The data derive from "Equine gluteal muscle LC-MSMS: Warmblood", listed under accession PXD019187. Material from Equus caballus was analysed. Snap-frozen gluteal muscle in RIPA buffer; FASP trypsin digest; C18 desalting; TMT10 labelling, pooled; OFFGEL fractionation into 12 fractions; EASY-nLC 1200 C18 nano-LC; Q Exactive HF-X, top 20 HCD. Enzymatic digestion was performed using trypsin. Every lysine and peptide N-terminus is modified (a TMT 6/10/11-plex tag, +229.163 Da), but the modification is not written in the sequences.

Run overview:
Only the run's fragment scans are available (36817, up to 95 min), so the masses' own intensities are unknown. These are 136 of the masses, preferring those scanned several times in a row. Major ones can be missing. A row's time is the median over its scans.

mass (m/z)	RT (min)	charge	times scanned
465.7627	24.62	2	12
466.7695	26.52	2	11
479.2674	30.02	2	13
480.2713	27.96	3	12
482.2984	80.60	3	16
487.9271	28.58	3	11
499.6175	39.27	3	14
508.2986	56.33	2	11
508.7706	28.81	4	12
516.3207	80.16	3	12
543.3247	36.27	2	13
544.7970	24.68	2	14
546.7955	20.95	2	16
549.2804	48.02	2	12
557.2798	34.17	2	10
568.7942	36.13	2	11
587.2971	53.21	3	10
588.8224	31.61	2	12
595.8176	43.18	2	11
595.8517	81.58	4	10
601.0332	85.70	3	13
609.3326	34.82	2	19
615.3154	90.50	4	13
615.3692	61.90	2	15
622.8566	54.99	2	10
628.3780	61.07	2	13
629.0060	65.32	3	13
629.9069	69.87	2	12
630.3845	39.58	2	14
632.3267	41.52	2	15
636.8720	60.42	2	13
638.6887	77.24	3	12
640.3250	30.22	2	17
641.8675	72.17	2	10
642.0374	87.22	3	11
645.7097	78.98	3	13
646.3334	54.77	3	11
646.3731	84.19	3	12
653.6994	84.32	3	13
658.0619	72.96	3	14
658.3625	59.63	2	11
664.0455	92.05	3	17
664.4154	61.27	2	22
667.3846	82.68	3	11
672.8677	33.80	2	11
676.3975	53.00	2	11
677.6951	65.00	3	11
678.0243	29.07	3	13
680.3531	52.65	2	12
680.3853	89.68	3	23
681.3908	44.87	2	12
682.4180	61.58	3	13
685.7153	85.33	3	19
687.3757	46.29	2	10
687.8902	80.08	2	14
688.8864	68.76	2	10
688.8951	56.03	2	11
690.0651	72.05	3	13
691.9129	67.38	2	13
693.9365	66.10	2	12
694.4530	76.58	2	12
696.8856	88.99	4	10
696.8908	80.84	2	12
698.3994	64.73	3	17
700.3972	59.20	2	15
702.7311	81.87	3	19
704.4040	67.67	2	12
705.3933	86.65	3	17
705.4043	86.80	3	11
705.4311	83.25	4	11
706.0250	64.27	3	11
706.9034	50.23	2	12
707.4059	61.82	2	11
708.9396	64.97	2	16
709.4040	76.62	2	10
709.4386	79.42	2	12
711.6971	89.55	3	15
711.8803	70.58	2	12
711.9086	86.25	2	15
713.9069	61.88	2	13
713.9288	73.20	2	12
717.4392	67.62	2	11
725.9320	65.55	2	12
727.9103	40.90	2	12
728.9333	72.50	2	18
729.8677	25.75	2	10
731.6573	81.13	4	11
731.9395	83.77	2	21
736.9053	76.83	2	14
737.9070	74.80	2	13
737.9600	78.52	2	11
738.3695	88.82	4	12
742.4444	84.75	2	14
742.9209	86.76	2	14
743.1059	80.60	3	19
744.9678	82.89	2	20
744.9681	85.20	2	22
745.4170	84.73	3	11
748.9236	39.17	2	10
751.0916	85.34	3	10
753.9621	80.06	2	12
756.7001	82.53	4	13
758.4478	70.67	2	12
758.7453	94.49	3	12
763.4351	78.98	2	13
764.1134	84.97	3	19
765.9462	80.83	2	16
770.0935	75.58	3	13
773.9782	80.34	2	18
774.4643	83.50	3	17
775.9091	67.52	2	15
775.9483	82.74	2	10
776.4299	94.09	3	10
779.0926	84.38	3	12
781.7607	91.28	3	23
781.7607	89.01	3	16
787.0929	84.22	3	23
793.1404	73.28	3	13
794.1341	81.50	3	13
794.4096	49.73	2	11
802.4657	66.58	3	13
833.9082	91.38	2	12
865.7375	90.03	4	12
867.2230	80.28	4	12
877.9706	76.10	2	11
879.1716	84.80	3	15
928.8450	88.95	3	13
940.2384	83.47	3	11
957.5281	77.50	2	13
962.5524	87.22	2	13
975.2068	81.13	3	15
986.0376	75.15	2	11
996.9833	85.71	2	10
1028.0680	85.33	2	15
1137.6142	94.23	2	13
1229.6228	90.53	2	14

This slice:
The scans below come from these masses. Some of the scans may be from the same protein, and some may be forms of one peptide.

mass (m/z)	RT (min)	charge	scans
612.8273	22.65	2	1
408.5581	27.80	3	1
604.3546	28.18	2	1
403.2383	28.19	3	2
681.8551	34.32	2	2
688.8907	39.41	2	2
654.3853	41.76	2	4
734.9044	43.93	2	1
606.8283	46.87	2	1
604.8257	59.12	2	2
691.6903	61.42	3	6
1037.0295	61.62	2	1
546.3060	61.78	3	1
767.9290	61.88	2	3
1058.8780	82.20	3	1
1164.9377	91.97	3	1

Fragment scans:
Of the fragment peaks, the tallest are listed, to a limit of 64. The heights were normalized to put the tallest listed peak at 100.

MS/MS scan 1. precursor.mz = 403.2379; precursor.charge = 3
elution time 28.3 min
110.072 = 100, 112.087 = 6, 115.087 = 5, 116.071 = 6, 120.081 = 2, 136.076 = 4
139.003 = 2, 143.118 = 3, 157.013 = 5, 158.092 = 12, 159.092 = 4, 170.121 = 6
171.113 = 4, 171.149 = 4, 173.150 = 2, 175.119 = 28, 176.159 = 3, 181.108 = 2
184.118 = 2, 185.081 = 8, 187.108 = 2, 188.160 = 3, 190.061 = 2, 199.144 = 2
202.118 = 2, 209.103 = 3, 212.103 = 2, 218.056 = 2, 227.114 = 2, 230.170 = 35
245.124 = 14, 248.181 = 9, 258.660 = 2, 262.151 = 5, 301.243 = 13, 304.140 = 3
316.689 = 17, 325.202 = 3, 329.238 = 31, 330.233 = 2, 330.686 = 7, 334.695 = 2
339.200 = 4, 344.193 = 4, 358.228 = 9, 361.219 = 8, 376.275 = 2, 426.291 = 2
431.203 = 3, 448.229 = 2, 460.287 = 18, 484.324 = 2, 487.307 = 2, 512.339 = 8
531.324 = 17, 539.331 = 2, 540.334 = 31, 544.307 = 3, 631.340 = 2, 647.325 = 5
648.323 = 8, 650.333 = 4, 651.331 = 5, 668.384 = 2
Candidate: VPNHAVVSR
Estimated confidence: confident
Annotated peaks: H immonium at 110.07, whole tag at 230.17, b1 at 329.24, b3 at 540.33, y1 at 175.12, y4 at 460.29, y5 at 531.32, y2-17 at 245.12, a1 at 301.24, y1-17 at 158.09, y3 at 361.22, a3 at 512.34, b4-17(2+) at 330.69, R-17 immonium at 112.09, y2 at 262.15, internal AV at 171.11, b4(2+) at 339.20, internal VV-28 at 171.15, y3-17 at 344.19, internal AV-28 at 143.12, internal HA at 209.10, b2 at 426.29, internal HA-28 at 181.11, internal PN at 212.10, internal VS at 187.11, internal VV at 199.14, y6 at 668.38, y6(2+) at 334.70

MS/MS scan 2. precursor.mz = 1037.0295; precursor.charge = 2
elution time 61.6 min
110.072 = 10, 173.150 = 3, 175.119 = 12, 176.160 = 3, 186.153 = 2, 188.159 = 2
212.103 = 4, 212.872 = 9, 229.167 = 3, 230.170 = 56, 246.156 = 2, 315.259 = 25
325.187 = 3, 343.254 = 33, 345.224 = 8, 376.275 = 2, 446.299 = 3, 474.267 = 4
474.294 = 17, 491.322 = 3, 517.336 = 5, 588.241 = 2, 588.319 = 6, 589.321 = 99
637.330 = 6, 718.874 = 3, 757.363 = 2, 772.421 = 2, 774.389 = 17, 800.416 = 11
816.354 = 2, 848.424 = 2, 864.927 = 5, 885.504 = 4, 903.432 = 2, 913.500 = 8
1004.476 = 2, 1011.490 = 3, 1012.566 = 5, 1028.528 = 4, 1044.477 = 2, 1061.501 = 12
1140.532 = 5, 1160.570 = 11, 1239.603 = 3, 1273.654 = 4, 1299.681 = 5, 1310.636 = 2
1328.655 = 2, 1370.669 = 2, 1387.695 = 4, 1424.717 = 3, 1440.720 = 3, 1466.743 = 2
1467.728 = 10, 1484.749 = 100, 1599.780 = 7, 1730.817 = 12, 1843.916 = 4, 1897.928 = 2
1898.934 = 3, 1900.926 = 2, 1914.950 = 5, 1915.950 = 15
Candidate: IMDPNIVGTEHYEVAR
Estimated confidence: confident
Annotated peaks: y13 at 1484.75, b3 at 589.32, whole tag at 230.17, b1 at 343.25, a1 at 315.26, b2 at 474.29, y6 at 774.39, y1 at 175.12, y9 at 1061.50, y15 at 1730.82, y10 at 1160.57, b5 at 800.42, y13-17 at 1467.73, H immonium at 110.07, b6 at 913.50, y3 at 345.22, y5 at 637.33, b7 at 1012.57, b10 at 1299.68, b13(2+) at 864.93, y11 at 1273.65, a6 at 885.50, y4 at 474.27, internal PN at 212.10, y12 at 1387.70, p-17(2+) at 1028.53, a2 at 446.30, internal PNI at 325.19, b11(2+) at 718.87, a5 at 772.42, y2 at 246.16, y6-17 at 757.36, y8 at 1004.48, y13-18 at 1466.74, y12-17 at 1370.67, y7 at 903.43, y9-17 at 1044.48

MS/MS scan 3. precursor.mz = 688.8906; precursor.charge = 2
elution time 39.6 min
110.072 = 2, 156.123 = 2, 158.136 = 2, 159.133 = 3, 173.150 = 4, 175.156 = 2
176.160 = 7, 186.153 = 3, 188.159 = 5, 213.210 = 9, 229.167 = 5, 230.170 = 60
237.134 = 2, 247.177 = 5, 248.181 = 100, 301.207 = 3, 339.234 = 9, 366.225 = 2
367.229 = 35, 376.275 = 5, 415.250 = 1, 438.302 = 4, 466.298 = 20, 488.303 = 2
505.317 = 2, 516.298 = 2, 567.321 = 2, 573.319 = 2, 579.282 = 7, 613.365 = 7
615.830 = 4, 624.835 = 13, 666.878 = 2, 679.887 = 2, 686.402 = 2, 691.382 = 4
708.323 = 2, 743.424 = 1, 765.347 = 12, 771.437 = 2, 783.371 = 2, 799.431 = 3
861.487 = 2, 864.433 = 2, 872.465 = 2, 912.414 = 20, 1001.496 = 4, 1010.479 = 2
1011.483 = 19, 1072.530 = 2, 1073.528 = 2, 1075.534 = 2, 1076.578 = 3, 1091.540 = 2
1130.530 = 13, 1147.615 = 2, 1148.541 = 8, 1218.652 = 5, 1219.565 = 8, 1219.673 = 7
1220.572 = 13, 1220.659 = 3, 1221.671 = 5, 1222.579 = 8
Candidate: AGGTGLGEEK
Estimated confidence: fairly confident
Annotated peaks: whole tag at 230.17, y1 at 376.28, y4 at 691.38, b1 at 301.21, y9 at 1076.58, y2 at 505.32, b5 at 573.32, a4 at 488.30, y6 at 861.49, b6 at 686.40, b8 at 872.47, p-18(2+) at 679.89, b4 at 516.30, b3 at 415.25, b7 at 743.42

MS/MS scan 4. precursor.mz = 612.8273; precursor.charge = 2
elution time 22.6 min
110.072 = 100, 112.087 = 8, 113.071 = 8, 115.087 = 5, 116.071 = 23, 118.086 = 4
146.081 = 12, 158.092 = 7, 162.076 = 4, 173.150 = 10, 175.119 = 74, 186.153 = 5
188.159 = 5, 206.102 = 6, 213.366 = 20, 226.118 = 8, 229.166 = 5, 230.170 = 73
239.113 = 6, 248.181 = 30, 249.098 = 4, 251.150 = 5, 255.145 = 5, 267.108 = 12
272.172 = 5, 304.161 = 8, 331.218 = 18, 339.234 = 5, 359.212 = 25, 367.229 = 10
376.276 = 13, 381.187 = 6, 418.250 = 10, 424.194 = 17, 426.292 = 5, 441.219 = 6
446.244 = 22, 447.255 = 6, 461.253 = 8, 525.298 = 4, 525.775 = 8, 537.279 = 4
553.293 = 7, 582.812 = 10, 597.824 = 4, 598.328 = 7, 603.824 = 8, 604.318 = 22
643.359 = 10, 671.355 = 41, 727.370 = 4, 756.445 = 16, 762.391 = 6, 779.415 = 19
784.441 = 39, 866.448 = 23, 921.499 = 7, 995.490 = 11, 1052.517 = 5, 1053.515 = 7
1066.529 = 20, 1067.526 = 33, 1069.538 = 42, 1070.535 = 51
Candidate: ESPQLHER
Estimated confidence: confident
Annotated peaks: H immonium at 110.07, y1 at 175.12, whole tag at 230.17, b4 at 671.36, b5 at 784.44, b1 at 359.21, y7 at 866.45, b2 at 446.24, p-17(2+) at 604.32, y6 at 779.42, a1 at 331.22, y3-17 at 424.19, a5 at 756.45, internal HE at 267.11, a4 at 643.36, a2 at 418.25, internal PQ at 226.12, R-17 immonium at 112.09, b7(2+) at 525.78, b6(2+) at 461.25, y2 at 304.16, p-18(2+) at 603.82, b6 at 921.50, y1-17 at 158.09, b2+i at 447.26, y6-17 at 762.39, y3 at 441.22, internal HE-28 at 239.11, internal LH at 251.15, y4-17 at 537.28, internal HE-18 at 249.10

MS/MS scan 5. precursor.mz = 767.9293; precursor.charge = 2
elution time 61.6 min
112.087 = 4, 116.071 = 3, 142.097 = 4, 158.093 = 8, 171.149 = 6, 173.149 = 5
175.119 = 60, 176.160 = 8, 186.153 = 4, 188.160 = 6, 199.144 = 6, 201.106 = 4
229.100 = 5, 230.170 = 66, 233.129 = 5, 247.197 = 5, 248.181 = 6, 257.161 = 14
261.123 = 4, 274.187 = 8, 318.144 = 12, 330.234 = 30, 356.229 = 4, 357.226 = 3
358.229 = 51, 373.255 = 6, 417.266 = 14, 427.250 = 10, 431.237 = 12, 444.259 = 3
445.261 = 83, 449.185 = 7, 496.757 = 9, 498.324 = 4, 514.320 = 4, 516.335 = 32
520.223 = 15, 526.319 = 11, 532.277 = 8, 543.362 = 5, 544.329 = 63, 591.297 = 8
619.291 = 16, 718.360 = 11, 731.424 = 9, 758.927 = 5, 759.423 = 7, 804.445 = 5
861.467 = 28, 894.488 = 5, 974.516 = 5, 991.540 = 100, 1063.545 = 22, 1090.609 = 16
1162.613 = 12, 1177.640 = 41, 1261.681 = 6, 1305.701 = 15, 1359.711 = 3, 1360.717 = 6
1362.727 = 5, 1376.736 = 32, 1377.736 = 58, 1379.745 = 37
Candidate: QSVPYGMAVVVR
Estimated confidence: confident
Annotated peaks: y9 at 991.54, b2 at 445.26, whole tag at 230.17, b3 at 544.33, y1 at 175.12, b1 at 358.23, y11 at 1177.64, a3 at 516.34, a1 at 330.23, b6 at 861.47, b8 at 1063.55, internal PYGMAV at 619.29, y10 at 1090.61, internal PYGMA at 520.22, y2-17 at 257.16, a2 at 417.27, b9 at 1162.61, internal PYG at 318.14, b3-18 at 526.32, b2-18 at 427.25, y7 at 731.42, y1-17 at 158.09, y2 at 274.19, internal PYGM at 449.19, p-17(2+) at 759.42, b10 at 1261.68, internal VV at 199.14, y3 at 373.26, internal VV-28 at 171.15, y8 at 894.49, y5 at 543.36, p-18(2+) at 758.93, b5 at 804.45, internal PY-28 at 233.13, y3-17 at 356.23, internal PY at 261.12, R-17 immonium at 112.09

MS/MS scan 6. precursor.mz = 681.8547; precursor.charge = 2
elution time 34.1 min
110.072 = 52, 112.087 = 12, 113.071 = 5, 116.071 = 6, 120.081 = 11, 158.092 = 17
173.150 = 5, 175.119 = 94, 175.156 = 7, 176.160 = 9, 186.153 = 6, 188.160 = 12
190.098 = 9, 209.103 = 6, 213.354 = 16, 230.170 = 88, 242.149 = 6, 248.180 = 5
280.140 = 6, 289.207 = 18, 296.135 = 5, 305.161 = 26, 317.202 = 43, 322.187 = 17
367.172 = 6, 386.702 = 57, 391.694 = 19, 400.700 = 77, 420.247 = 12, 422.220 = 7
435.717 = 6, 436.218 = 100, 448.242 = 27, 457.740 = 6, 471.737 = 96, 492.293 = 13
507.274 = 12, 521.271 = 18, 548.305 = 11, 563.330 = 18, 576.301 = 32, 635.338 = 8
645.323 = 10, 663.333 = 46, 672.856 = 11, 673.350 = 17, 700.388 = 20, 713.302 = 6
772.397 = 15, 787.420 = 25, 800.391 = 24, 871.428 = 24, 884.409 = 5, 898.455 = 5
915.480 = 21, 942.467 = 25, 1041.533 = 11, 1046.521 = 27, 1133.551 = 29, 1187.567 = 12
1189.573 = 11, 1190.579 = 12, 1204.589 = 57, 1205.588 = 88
Candidate: SMQSHAAVFR
Estimated confidence: confident
Annotated peaks: b6(2+) at 436.22, b7(2+) at 471.74, y1 at 175.12, whole tag at 230.17, b5(2+) at 400.70, H immonium at 110.07, b4 at 663.33, b1 at 317.20, b3 at 576.30, y9 at 1046.52, b2 at 448.24, y2-17 at 305.16, y7 at 787.42, b7 at 942.47, b6 at 871.43, b5 at 800.39, y8 at 915.48, y6 at 700.39, b5-18(2+) at 391.69, b8(2+) at 521.27, a1 at 289.21, y5 at 563.33, y2 at 322.19, p-17(2+) at 673.35, y1-17 at 158.09, a5 at 772.40, y4 at 492.29, R-17 immonium at 112.09, a2 at 420.25, F immonium at 120.08, b8 at 1041.53, p-18(2+) at 672.86, a3 at 548.31, b4-18 at 645.32, a4 at 635.34, internal HA at 209.10, internal AAV at 242.15, internal HAA at 280.14, internal SHAA at 367.17, y8-17 at 898.46, internal SHA at 296.14

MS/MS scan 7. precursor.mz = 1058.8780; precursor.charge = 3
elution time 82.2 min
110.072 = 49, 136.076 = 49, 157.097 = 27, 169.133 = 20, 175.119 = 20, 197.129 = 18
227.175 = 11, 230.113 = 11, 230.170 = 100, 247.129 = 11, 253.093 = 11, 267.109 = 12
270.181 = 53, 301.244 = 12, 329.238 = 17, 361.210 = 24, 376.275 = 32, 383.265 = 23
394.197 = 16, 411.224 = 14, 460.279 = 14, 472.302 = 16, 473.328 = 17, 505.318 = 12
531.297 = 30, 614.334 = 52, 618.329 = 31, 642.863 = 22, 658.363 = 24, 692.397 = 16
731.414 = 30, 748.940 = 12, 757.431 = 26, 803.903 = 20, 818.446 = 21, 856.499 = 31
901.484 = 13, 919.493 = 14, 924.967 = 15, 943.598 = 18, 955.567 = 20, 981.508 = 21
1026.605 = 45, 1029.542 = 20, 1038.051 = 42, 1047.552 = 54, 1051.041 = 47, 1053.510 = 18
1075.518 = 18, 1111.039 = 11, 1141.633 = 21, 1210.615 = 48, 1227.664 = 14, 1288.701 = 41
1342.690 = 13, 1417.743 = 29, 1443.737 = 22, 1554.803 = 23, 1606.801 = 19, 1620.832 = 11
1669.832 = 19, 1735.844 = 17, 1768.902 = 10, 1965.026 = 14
Candidate: VSDSISTQYPVVDHEFDAVVVGAGGAGLR
Estimated confidence: confident
Annotated peaks: whole tag at 230.17, b8 at 1047.55, internal AVV at 270.18, H immonium at 110.07, Y immonium at 136.08, b9 at 1210.62, y12 at 1026.61, y14 at 1288.70, y10 at 856.50, b4 at 618.33, b3 at 531.30, b5 at 731.41, y15 at 1417.74, internal VG at 157.10, y9 at 757.43, y8 at 658.36, y16 at 1554.80, b6 at 818.45, y13 at 1141.63, y11 at 955.57, y1 at 175.12, internal PV-28 at 169.13, b8-18 at 1029.54, y17 at 1669.83, internal PV at 197.13, b1 at 329.24, internal PVVD at 411.22, b7 at 919.49, y20 at 1965.03, b7-18 at 901.48, a1 at 301.24, internal HE at 267.11, internal TQ at 230.11, internal DH at 253.09, b13 at 1620.83, y18 at 1768.90

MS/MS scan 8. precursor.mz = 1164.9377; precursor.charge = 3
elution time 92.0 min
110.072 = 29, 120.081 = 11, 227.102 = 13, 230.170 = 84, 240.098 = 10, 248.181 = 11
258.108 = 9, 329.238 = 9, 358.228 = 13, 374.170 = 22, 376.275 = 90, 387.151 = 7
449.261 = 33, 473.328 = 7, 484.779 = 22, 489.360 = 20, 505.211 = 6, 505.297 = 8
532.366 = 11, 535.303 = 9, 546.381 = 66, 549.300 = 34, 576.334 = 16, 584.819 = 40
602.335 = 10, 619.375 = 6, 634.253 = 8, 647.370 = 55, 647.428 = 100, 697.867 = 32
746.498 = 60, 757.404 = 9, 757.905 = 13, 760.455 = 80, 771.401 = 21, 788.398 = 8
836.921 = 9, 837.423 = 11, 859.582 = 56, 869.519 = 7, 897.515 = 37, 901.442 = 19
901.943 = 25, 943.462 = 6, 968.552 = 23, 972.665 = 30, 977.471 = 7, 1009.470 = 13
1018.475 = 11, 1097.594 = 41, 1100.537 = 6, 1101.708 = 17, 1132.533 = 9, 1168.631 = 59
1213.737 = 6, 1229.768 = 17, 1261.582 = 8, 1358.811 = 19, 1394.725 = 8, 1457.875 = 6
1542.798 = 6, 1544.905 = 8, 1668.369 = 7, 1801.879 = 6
Candidate: QFAAIHAEAPEFMEM(ox)SVEQEILVTGIK
Estimated confidence: confident
Annotated peaks: y4 at 647.43, y1 at 376.28, whole tag at 230.17, b5 at 760.46, y3 at 546.38, y5 at 746.50, b9 at 1168.63, y6 at 859.58, b4 at 647.37, b8 at 1097.59, b9(2+) at 584.82, b6 at 897.52, b8(2+) at 549.30, b6(2+) at 449.26, b11(2+) at 697.87, y7 at 972.67, H immonium at 110.07, b14(2+)+i at 901.94, b7 at 968.55, internal PEF at 374.17, b7(2+) at 484.78, b12(2+) at 771.40, y2 at 489.36, b14(2+) at 901.44, y10 at 1358.81, y8 at 1101.71, y9 at 1229.77, b3 at 576.33, b16-18(2+) at 1009.47, b1 at 358.23, internal PE at 227.10, b16(2+) at 1018.48, b13(2+)+i at 837.42, F immonium at 120.08, internal EQ-18 at 240.10, internal EQ at 258.11, b13(2+) at 836.92, b18(2+) at 1132.53, internal PEFME at 634.25, b2 at 505.30, b11 at 1394.73, y12 at 1544.91, internal EQE at 387.15, a6 at 869.52, y11 at 1457.88, internal PEFM at 505.21, b14 at 1801.88, a4 at 619.38

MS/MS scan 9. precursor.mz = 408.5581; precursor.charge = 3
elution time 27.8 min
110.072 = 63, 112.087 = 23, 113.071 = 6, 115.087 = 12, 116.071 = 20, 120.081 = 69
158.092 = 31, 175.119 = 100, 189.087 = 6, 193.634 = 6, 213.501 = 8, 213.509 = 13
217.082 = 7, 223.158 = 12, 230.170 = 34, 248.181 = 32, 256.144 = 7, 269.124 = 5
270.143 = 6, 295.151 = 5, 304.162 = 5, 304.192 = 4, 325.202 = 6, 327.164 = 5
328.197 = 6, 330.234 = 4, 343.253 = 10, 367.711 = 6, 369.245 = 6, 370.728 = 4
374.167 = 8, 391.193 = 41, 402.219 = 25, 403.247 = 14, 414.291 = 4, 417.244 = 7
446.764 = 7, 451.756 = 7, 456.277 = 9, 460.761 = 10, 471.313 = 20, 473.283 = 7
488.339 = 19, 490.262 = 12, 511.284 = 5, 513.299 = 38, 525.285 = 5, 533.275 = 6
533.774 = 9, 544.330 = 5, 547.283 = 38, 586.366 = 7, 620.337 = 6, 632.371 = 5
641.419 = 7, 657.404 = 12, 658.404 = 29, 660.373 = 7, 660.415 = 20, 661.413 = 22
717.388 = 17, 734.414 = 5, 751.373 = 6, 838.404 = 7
Candidate: RSGFGVSER
Estimated confidence: confident
Annotated peaks: y1 at 175.12, F immonium at 120.08, y3 at 391.19, y5 at 547.28, b3-17 at 513.30, whole tag at 230.17, y1-17 at 158.09, R-17 immonium at 112.09, b5-17 at 717.39, y4 at 490.26, b7(2+) at 460.76, b2-17 at 456.28, y3-17 at 374.17, b4-17 at 660.37, b6(2+) at 417.24, y8 at 838.40, internal SE at 217.08, b7-18(2+) at 451.76, b5(2+) at 367.71, internal SE-28 at 189.09, y7 at 751.37, y2 at 304.16, b5 at 734.41, b8(2+) at 525.29

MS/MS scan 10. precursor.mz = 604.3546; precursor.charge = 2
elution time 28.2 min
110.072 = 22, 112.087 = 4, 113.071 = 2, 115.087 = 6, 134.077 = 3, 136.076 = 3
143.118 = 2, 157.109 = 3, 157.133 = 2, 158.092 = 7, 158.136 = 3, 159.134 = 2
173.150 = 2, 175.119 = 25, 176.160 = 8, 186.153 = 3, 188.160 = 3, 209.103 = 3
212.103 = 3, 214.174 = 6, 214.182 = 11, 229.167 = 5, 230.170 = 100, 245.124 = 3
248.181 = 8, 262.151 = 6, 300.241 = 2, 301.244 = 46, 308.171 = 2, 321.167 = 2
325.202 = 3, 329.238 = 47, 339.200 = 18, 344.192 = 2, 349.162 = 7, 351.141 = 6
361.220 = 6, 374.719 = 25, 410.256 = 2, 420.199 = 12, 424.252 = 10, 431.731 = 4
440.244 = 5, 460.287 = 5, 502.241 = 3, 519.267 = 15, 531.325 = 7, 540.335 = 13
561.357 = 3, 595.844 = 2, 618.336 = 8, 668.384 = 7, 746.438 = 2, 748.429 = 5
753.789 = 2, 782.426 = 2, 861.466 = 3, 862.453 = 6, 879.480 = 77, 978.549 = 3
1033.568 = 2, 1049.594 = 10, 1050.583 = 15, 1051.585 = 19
Same neutral mass as scan 1, in a different charge state and at about the same time. The peaks in common include scan 1's b3, b4(2+), y1, y2, y3, y4, y5 and y6.
Candidate: VPNHAVVSR
Estimated confidence: confident
Annotated peaks: whole tag at 230.17, y8 at 879.48, b1 at 329.24, a1 at 301.24, y1 at 175.12, b5(2+) at 374.72, H immonium at 110.07, b4(2+) at 339.20, internal PNHAV at 519.27, b3 at 540.34, internal PNHA at 420.20, b6(2+) at 424.25, internal PNHAVV at 618.34, y1-17 at 158.09, y5 at 531.33, internal PNH at 349.16, y6 at 668.38, y2 at 262.15, y8-17 at 862.45, y3 at 361.22, y8(2+) at 440.24, y4 at 460.29, b5 at 748.43, R-17 immonium at 112.09, y8-17(2+) at 431.73, y2-17 at 245.12, y8-18 at 861.47, internal PN at 212.10, internal HA at 209.10, y1-18 at 157.11, y7 at 782.43, p-17(2+) at 595.84, y3-17 at 344.19, internal HAV at 308.17

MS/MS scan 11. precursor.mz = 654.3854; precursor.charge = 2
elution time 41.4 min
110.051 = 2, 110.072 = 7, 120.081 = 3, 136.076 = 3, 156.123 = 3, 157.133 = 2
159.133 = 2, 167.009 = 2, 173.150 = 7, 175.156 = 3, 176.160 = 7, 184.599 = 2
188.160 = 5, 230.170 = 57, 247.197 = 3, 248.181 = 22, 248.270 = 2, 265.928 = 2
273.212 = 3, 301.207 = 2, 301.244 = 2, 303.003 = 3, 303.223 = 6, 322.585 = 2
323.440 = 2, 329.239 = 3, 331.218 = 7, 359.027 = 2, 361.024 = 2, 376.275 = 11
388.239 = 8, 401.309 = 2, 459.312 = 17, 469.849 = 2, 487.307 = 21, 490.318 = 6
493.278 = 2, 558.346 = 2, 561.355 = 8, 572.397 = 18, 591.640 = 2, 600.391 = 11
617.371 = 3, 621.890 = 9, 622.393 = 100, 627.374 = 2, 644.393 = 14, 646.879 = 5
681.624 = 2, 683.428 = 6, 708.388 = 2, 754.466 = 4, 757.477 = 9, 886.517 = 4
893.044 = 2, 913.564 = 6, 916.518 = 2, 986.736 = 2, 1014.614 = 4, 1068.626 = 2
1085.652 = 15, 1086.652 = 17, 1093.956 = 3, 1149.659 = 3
Candidate: TGVIM(ox)ANK
Estimated confidence: confident
Annotated peaks: p-64(2+) at 622.39, whole tag at 230.17, b3 at 487.31, a4 at 572.40, a3 at 459.31, y4-64 at 644.39, b4 at 600.39, y1 at 376.28, y5-64 at 757.48, b2 at 388.24, y3 at 561.36, b1 at 331.22, y7-64 at 913.56, y2 at 490.32, b5-64 at 683.43, a1 at 303.22, b6-64 at 754.47, y4 at 708.39

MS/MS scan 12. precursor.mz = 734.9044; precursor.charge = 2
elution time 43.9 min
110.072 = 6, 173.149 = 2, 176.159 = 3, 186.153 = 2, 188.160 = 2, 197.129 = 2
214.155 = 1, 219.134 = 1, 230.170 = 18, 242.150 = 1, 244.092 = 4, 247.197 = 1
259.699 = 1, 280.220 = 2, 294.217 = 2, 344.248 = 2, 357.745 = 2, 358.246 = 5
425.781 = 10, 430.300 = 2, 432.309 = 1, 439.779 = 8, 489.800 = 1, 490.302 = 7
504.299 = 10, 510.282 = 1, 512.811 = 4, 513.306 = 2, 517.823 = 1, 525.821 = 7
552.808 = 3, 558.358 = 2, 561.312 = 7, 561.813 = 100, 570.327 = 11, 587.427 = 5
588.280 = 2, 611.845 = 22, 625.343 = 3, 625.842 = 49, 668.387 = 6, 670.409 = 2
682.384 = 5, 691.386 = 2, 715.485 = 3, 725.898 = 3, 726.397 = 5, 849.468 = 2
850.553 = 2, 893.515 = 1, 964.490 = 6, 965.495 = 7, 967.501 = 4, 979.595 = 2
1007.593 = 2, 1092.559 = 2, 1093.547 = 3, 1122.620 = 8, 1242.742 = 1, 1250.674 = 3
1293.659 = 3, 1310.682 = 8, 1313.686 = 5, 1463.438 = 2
Candidate: KQYEDQLS
Estimated confidence: leaning
Annotated peaks: b5(2+) at 561.81, b6(2+) at 625.84, whole tag at 230.17, b4(2+) at 504.30, b5 at 1122.62, b7(2+) at 682.38, p-17(2+) at 726.40, b1 at 587.43, internal DQ at 244.09, b5-18(2+) at 552.81, p-18(2+) at 725.90, b6 at 1250.67, b2 at 715.49, a3 at 850.55, b4 at 1007.59, a4 at 979.60, y2 at 219.13, internal QL-28 at 214.16, internal QL at 242.15

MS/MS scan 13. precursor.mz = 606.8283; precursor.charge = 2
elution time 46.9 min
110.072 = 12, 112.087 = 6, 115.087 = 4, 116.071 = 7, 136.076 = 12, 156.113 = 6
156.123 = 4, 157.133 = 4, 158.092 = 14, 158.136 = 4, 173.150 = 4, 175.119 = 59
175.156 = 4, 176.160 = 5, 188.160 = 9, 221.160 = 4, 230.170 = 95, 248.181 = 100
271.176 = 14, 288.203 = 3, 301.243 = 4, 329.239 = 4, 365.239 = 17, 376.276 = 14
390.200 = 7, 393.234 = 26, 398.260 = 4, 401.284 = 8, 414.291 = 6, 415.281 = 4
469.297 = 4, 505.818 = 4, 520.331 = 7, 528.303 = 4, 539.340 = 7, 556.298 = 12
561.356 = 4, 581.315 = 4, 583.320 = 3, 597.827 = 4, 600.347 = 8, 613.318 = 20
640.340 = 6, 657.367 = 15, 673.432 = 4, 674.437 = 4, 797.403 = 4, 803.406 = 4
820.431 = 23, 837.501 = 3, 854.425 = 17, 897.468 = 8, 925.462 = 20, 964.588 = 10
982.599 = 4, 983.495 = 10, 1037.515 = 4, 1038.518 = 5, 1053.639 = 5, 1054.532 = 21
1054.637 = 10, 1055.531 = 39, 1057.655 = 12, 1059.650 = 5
Candidate: YYGPSGALR
Estimated confidence: confident
Annotated peaks: whole tag at 230.17, y1 at 175.12, b1 at 393.23, y8 at 820.43, b3 at 613.32, b7 at 925.46, b6 at 854.43, a1 at 365.24, y7 at 657.37, y1-17 at 158.09, y2-17 at 271.18, b2 at 556.30, Y immonium at 136.08, y6 at 600.35, a7 at 897.47, y7-17 at 640.34, R-17 immonium at 112.09, a2 at 528.30, b5 at 797.40, p-18(2+) at 597.83, y8-17 at 803.41, y6-17 at 583.32, y2 at 288.20

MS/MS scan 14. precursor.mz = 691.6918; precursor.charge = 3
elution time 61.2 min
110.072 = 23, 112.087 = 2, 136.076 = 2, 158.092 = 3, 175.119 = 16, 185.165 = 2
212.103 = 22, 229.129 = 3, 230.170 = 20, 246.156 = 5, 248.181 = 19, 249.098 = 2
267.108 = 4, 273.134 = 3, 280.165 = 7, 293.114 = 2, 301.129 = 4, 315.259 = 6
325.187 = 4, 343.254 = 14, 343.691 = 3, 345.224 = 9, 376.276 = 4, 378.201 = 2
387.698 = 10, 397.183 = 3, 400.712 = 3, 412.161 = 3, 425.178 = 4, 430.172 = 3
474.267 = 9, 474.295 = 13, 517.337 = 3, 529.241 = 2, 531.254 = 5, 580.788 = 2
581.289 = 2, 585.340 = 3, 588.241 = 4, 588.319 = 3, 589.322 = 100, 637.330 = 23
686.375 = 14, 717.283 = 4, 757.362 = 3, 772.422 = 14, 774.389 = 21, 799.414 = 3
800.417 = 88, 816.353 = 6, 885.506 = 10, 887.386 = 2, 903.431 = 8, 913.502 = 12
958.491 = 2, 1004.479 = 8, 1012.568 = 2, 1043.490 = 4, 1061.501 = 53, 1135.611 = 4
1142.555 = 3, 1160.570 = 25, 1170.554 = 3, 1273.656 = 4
Same neutral mass as scan 2, at another charge and at about the same time. Shared peaks include scan 2's y4, y5, y6, y7, y8, y9, y10 and y11.
Candidate: IMDPNIVGTEHYEVAR
Estimated confidence: confident
Annotated peaks: b3 at 589.32, b5 at 800.42, y9 at 1061.50, y10 at 1160.57, y5 at 637.33, H immonium at 110.07, internal PN at 212.10, y6 at 774.39, whole tag at 230.17, y1 at 175.12, b4 at 686.38, a5 at 772.42, b1 at 343.25, b2 at 474.30, b6 at 913.50, a6 at 885.51, y6(2+) at 387.70, y3 at 345.22, y4 at 474.27, y7 at 903.43, y8 at 1004.48, a1 at 315.26, y9(2+) at 531.25, y2 at 246.16, y9-18 at 1043.49, internal HY at 301.13, internal PNI at 325.19, internal GTEH at 425.18, y11 at 1273.66, internal EH at 267.11, internal EHY at 430.17, y1-17 at 158.09, y2-17 at 229.13, internal HY-28 at 273.13, internal EHY-18 at 412.16, y10-18 at 1142.56, y6-17 at 757.36, internal EH-18 at 249.10, y10(2+)+i at 581.29, internal YE at 293.11, R-17 immonium at 112.09, internal HYEV at 529.24, Y immonium at 136.08, y10(2+) at 580.79, b7 at 1012.57

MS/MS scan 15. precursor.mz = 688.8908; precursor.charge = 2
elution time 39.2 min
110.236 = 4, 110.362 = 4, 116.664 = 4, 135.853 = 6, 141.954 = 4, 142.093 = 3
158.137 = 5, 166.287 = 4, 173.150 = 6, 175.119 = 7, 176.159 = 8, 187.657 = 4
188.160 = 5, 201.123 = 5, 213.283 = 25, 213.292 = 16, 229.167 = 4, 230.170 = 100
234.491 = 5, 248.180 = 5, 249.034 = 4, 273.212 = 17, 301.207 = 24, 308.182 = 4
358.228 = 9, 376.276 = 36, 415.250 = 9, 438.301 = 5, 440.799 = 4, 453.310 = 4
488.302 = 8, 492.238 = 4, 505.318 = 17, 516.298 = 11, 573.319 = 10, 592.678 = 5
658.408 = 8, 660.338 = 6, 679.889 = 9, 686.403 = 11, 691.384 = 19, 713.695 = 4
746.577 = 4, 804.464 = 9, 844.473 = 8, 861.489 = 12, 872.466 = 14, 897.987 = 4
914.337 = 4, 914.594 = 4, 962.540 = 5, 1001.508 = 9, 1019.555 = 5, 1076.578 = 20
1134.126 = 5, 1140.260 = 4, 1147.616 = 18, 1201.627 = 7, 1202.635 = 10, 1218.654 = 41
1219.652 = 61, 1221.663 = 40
The same precursor as scan 3 and at about the same time. Shared peaks include that scan's b5, b6, b8, y1, y2, y4, y6 and y9.
Candidate: AGGTGLGEEK
Estimated confidence: confident
Annotated peaks: whole tag at 230.17, y1 at 376.28, b1 at 301.21, y9 at 1076.58, y4 at 691.38, y2 at 505.32, a1 at 273.21, b8 at 872.47, y6 at 861.49, b4 at 516.30, b6 at 686.40, b5 at 573.32, y5 at 804.46, p-18(2+) at 679.89, b9 at 1001.51, b3 at 415.25, b2 at 358.23, a8 at 844.47, a4 at 488.30, a6 at 658.41, y8 at 1019.56, y7 at 962.54

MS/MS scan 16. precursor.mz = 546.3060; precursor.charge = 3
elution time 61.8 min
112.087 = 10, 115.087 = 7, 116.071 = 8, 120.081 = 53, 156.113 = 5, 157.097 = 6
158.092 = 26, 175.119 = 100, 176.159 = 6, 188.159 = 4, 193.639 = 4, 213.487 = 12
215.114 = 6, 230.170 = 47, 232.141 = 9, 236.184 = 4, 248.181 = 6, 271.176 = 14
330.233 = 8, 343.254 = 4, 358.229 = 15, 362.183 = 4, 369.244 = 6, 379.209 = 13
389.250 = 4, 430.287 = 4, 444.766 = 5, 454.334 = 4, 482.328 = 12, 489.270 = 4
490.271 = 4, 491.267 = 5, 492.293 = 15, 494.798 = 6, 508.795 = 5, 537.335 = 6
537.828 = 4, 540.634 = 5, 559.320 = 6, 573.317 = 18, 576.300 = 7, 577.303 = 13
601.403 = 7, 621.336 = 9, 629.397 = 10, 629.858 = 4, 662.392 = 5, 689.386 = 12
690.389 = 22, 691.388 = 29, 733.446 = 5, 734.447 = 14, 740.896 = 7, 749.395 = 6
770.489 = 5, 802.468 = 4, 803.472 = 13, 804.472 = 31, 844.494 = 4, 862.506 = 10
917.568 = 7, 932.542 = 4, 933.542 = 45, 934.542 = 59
Candidate: RLFNQQELFGR
Estimated confidence: confident
Annotated peaks: y1 at 175.12, F immonium at 120.08, whole tag at 230.17, y1-17 at 158.09, b7(2+) at 573.32, y4 at 492.29, y3 at 379.21, b2-17 at 482.33, b3-17 at 629.40, R-17 immonium at 112.09, y2 at 232.14, y5 at 621.34, y2-17 at 215.11, y6 at 749.40, b5(2+) at 444.77, b6(2+) at 508.80, p-17(3+) at 540.63, y3-17 at 362.18, b8(2+) at 629.86, b1(2+) at 193.64
Probably mixed in: QMSLLLR [z=2] - b2 at 489.27, b3 at 576.30, y5 at 601.40, b4 at 689.39, b5 at 802.47

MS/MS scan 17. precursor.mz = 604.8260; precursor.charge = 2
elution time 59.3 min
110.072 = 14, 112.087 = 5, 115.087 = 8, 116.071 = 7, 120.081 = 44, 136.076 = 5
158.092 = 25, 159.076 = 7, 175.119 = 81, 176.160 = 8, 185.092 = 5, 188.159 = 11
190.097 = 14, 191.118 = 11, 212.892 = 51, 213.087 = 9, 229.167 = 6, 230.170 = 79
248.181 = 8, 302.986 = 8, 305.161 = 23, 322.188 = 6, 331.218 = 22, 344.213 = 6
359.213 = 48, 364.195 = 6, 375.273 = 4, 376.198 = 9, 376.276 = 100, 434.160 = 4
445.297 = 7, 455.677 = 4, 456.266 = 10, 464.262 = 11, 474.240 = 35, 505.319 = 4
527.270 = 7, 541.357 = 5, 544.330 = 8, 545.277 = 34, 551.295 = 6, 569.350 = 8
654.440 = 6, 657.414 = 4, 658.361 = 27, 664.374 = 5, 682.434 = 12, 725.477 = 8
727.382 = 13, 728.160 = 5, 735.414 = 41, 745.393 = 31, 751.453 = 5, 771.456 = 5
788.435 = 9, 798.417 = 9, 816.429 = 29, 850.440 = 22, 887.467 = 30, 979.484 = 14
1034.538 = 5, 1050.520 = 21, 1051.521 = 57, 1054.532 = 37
Candidate: EDAISAAFR
Estimated confidence: confident
Annotated peaks: y1 at 175.12, whole tag at 230.17, b1 at 359.21, F immonium at 120.08, y7 at 735.41, b2 at 474.24, b3 at 545.28, b5 at 745.39, b7 at 887.47, b6 at 816.43, b4 at 658.36, y1-17 at 158.09, y2-17 at 305.16, a1 at 331.22, y8 at 850.44, b5-18 at 727.38, y4 at 464.26, b6-18 at 798.42, y3-17 at 376.20, a6 at 788.44, internal SA at 159.08, b3-18 at 527.27, y5 at 551.30, y2 at 322.19, y6 at 664.37, b8 at 1034.54, R-17 immonium at 112.09

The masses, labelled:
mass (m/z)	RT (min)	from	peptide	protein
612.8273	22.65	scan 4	ESPQLHER	JPH2
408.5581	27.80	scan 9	RSGFGVSER	JPH2
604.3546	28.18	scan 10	VPNHAVVSR	Transferrin (F6PKE1)
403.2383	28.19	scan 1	VPNHAVVSR	Transferrin (F6PKE1)
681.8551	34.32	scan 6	SMQSHAAVFR	SDHA
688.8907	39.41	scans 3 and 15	AGGTGLGEEK	APEH
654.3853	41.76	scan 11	TGVIM(ox)ANK	STAC3
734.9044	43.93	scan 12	KQYEDQLS (uncertain)	-
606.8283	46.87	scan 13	YYGPSGALR	Transferrin (F6PKE1)
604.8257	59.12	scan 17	EDAISAAFR	LUM
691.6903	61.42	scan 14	IMDPNIVGTEHYEVAR	ATP5F1B
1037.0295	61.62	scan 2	IMDPNIVGTEHYEVAR	ATP5F1B
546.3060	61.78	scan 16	RLFNQQELFGR	Transferrin (F6PKE1)
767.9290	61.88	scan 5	QSVPYGMAVVVR	JPH2
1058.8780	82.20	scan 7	VSDSISTQYPVVDHEFDAVVVGAGGAGLR	SDHA
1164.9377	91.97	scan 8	QFAAIHAEAPEFMEM(ox)SVEQEILVTGIK	ATP5F1B

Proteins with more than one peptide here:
- Scans 1, 10, 13 and 16: 3 peptides of Transferrin (TF, F6PKE1). These scans cover residues 492-500, 560-568 and 578-588 of its 656 residues.
- Scans 2, 8 and 14: 2 peptides of H(+)-transporting two-sector ATPase (ATP5F1B, A0A9L0TKA3). These scans cover residues 217-243 and 409-424 of its 530 residues.
- Scans 4, 5 and 9: 3 peptides of Junctophilin (JPH2, F6YGX0). These scans cover residues 145-156, 264-272 and 432-439 of its 657 residues.
- Scans 6 and 7: 2 peptides of Succinate dehydrogenase [ubiquinone] flavoprotein subunit, mitochondrial (SDHA, A0A3Q2LMT8). These scans cover residues 64-92 and 535-544 of its 681 residues.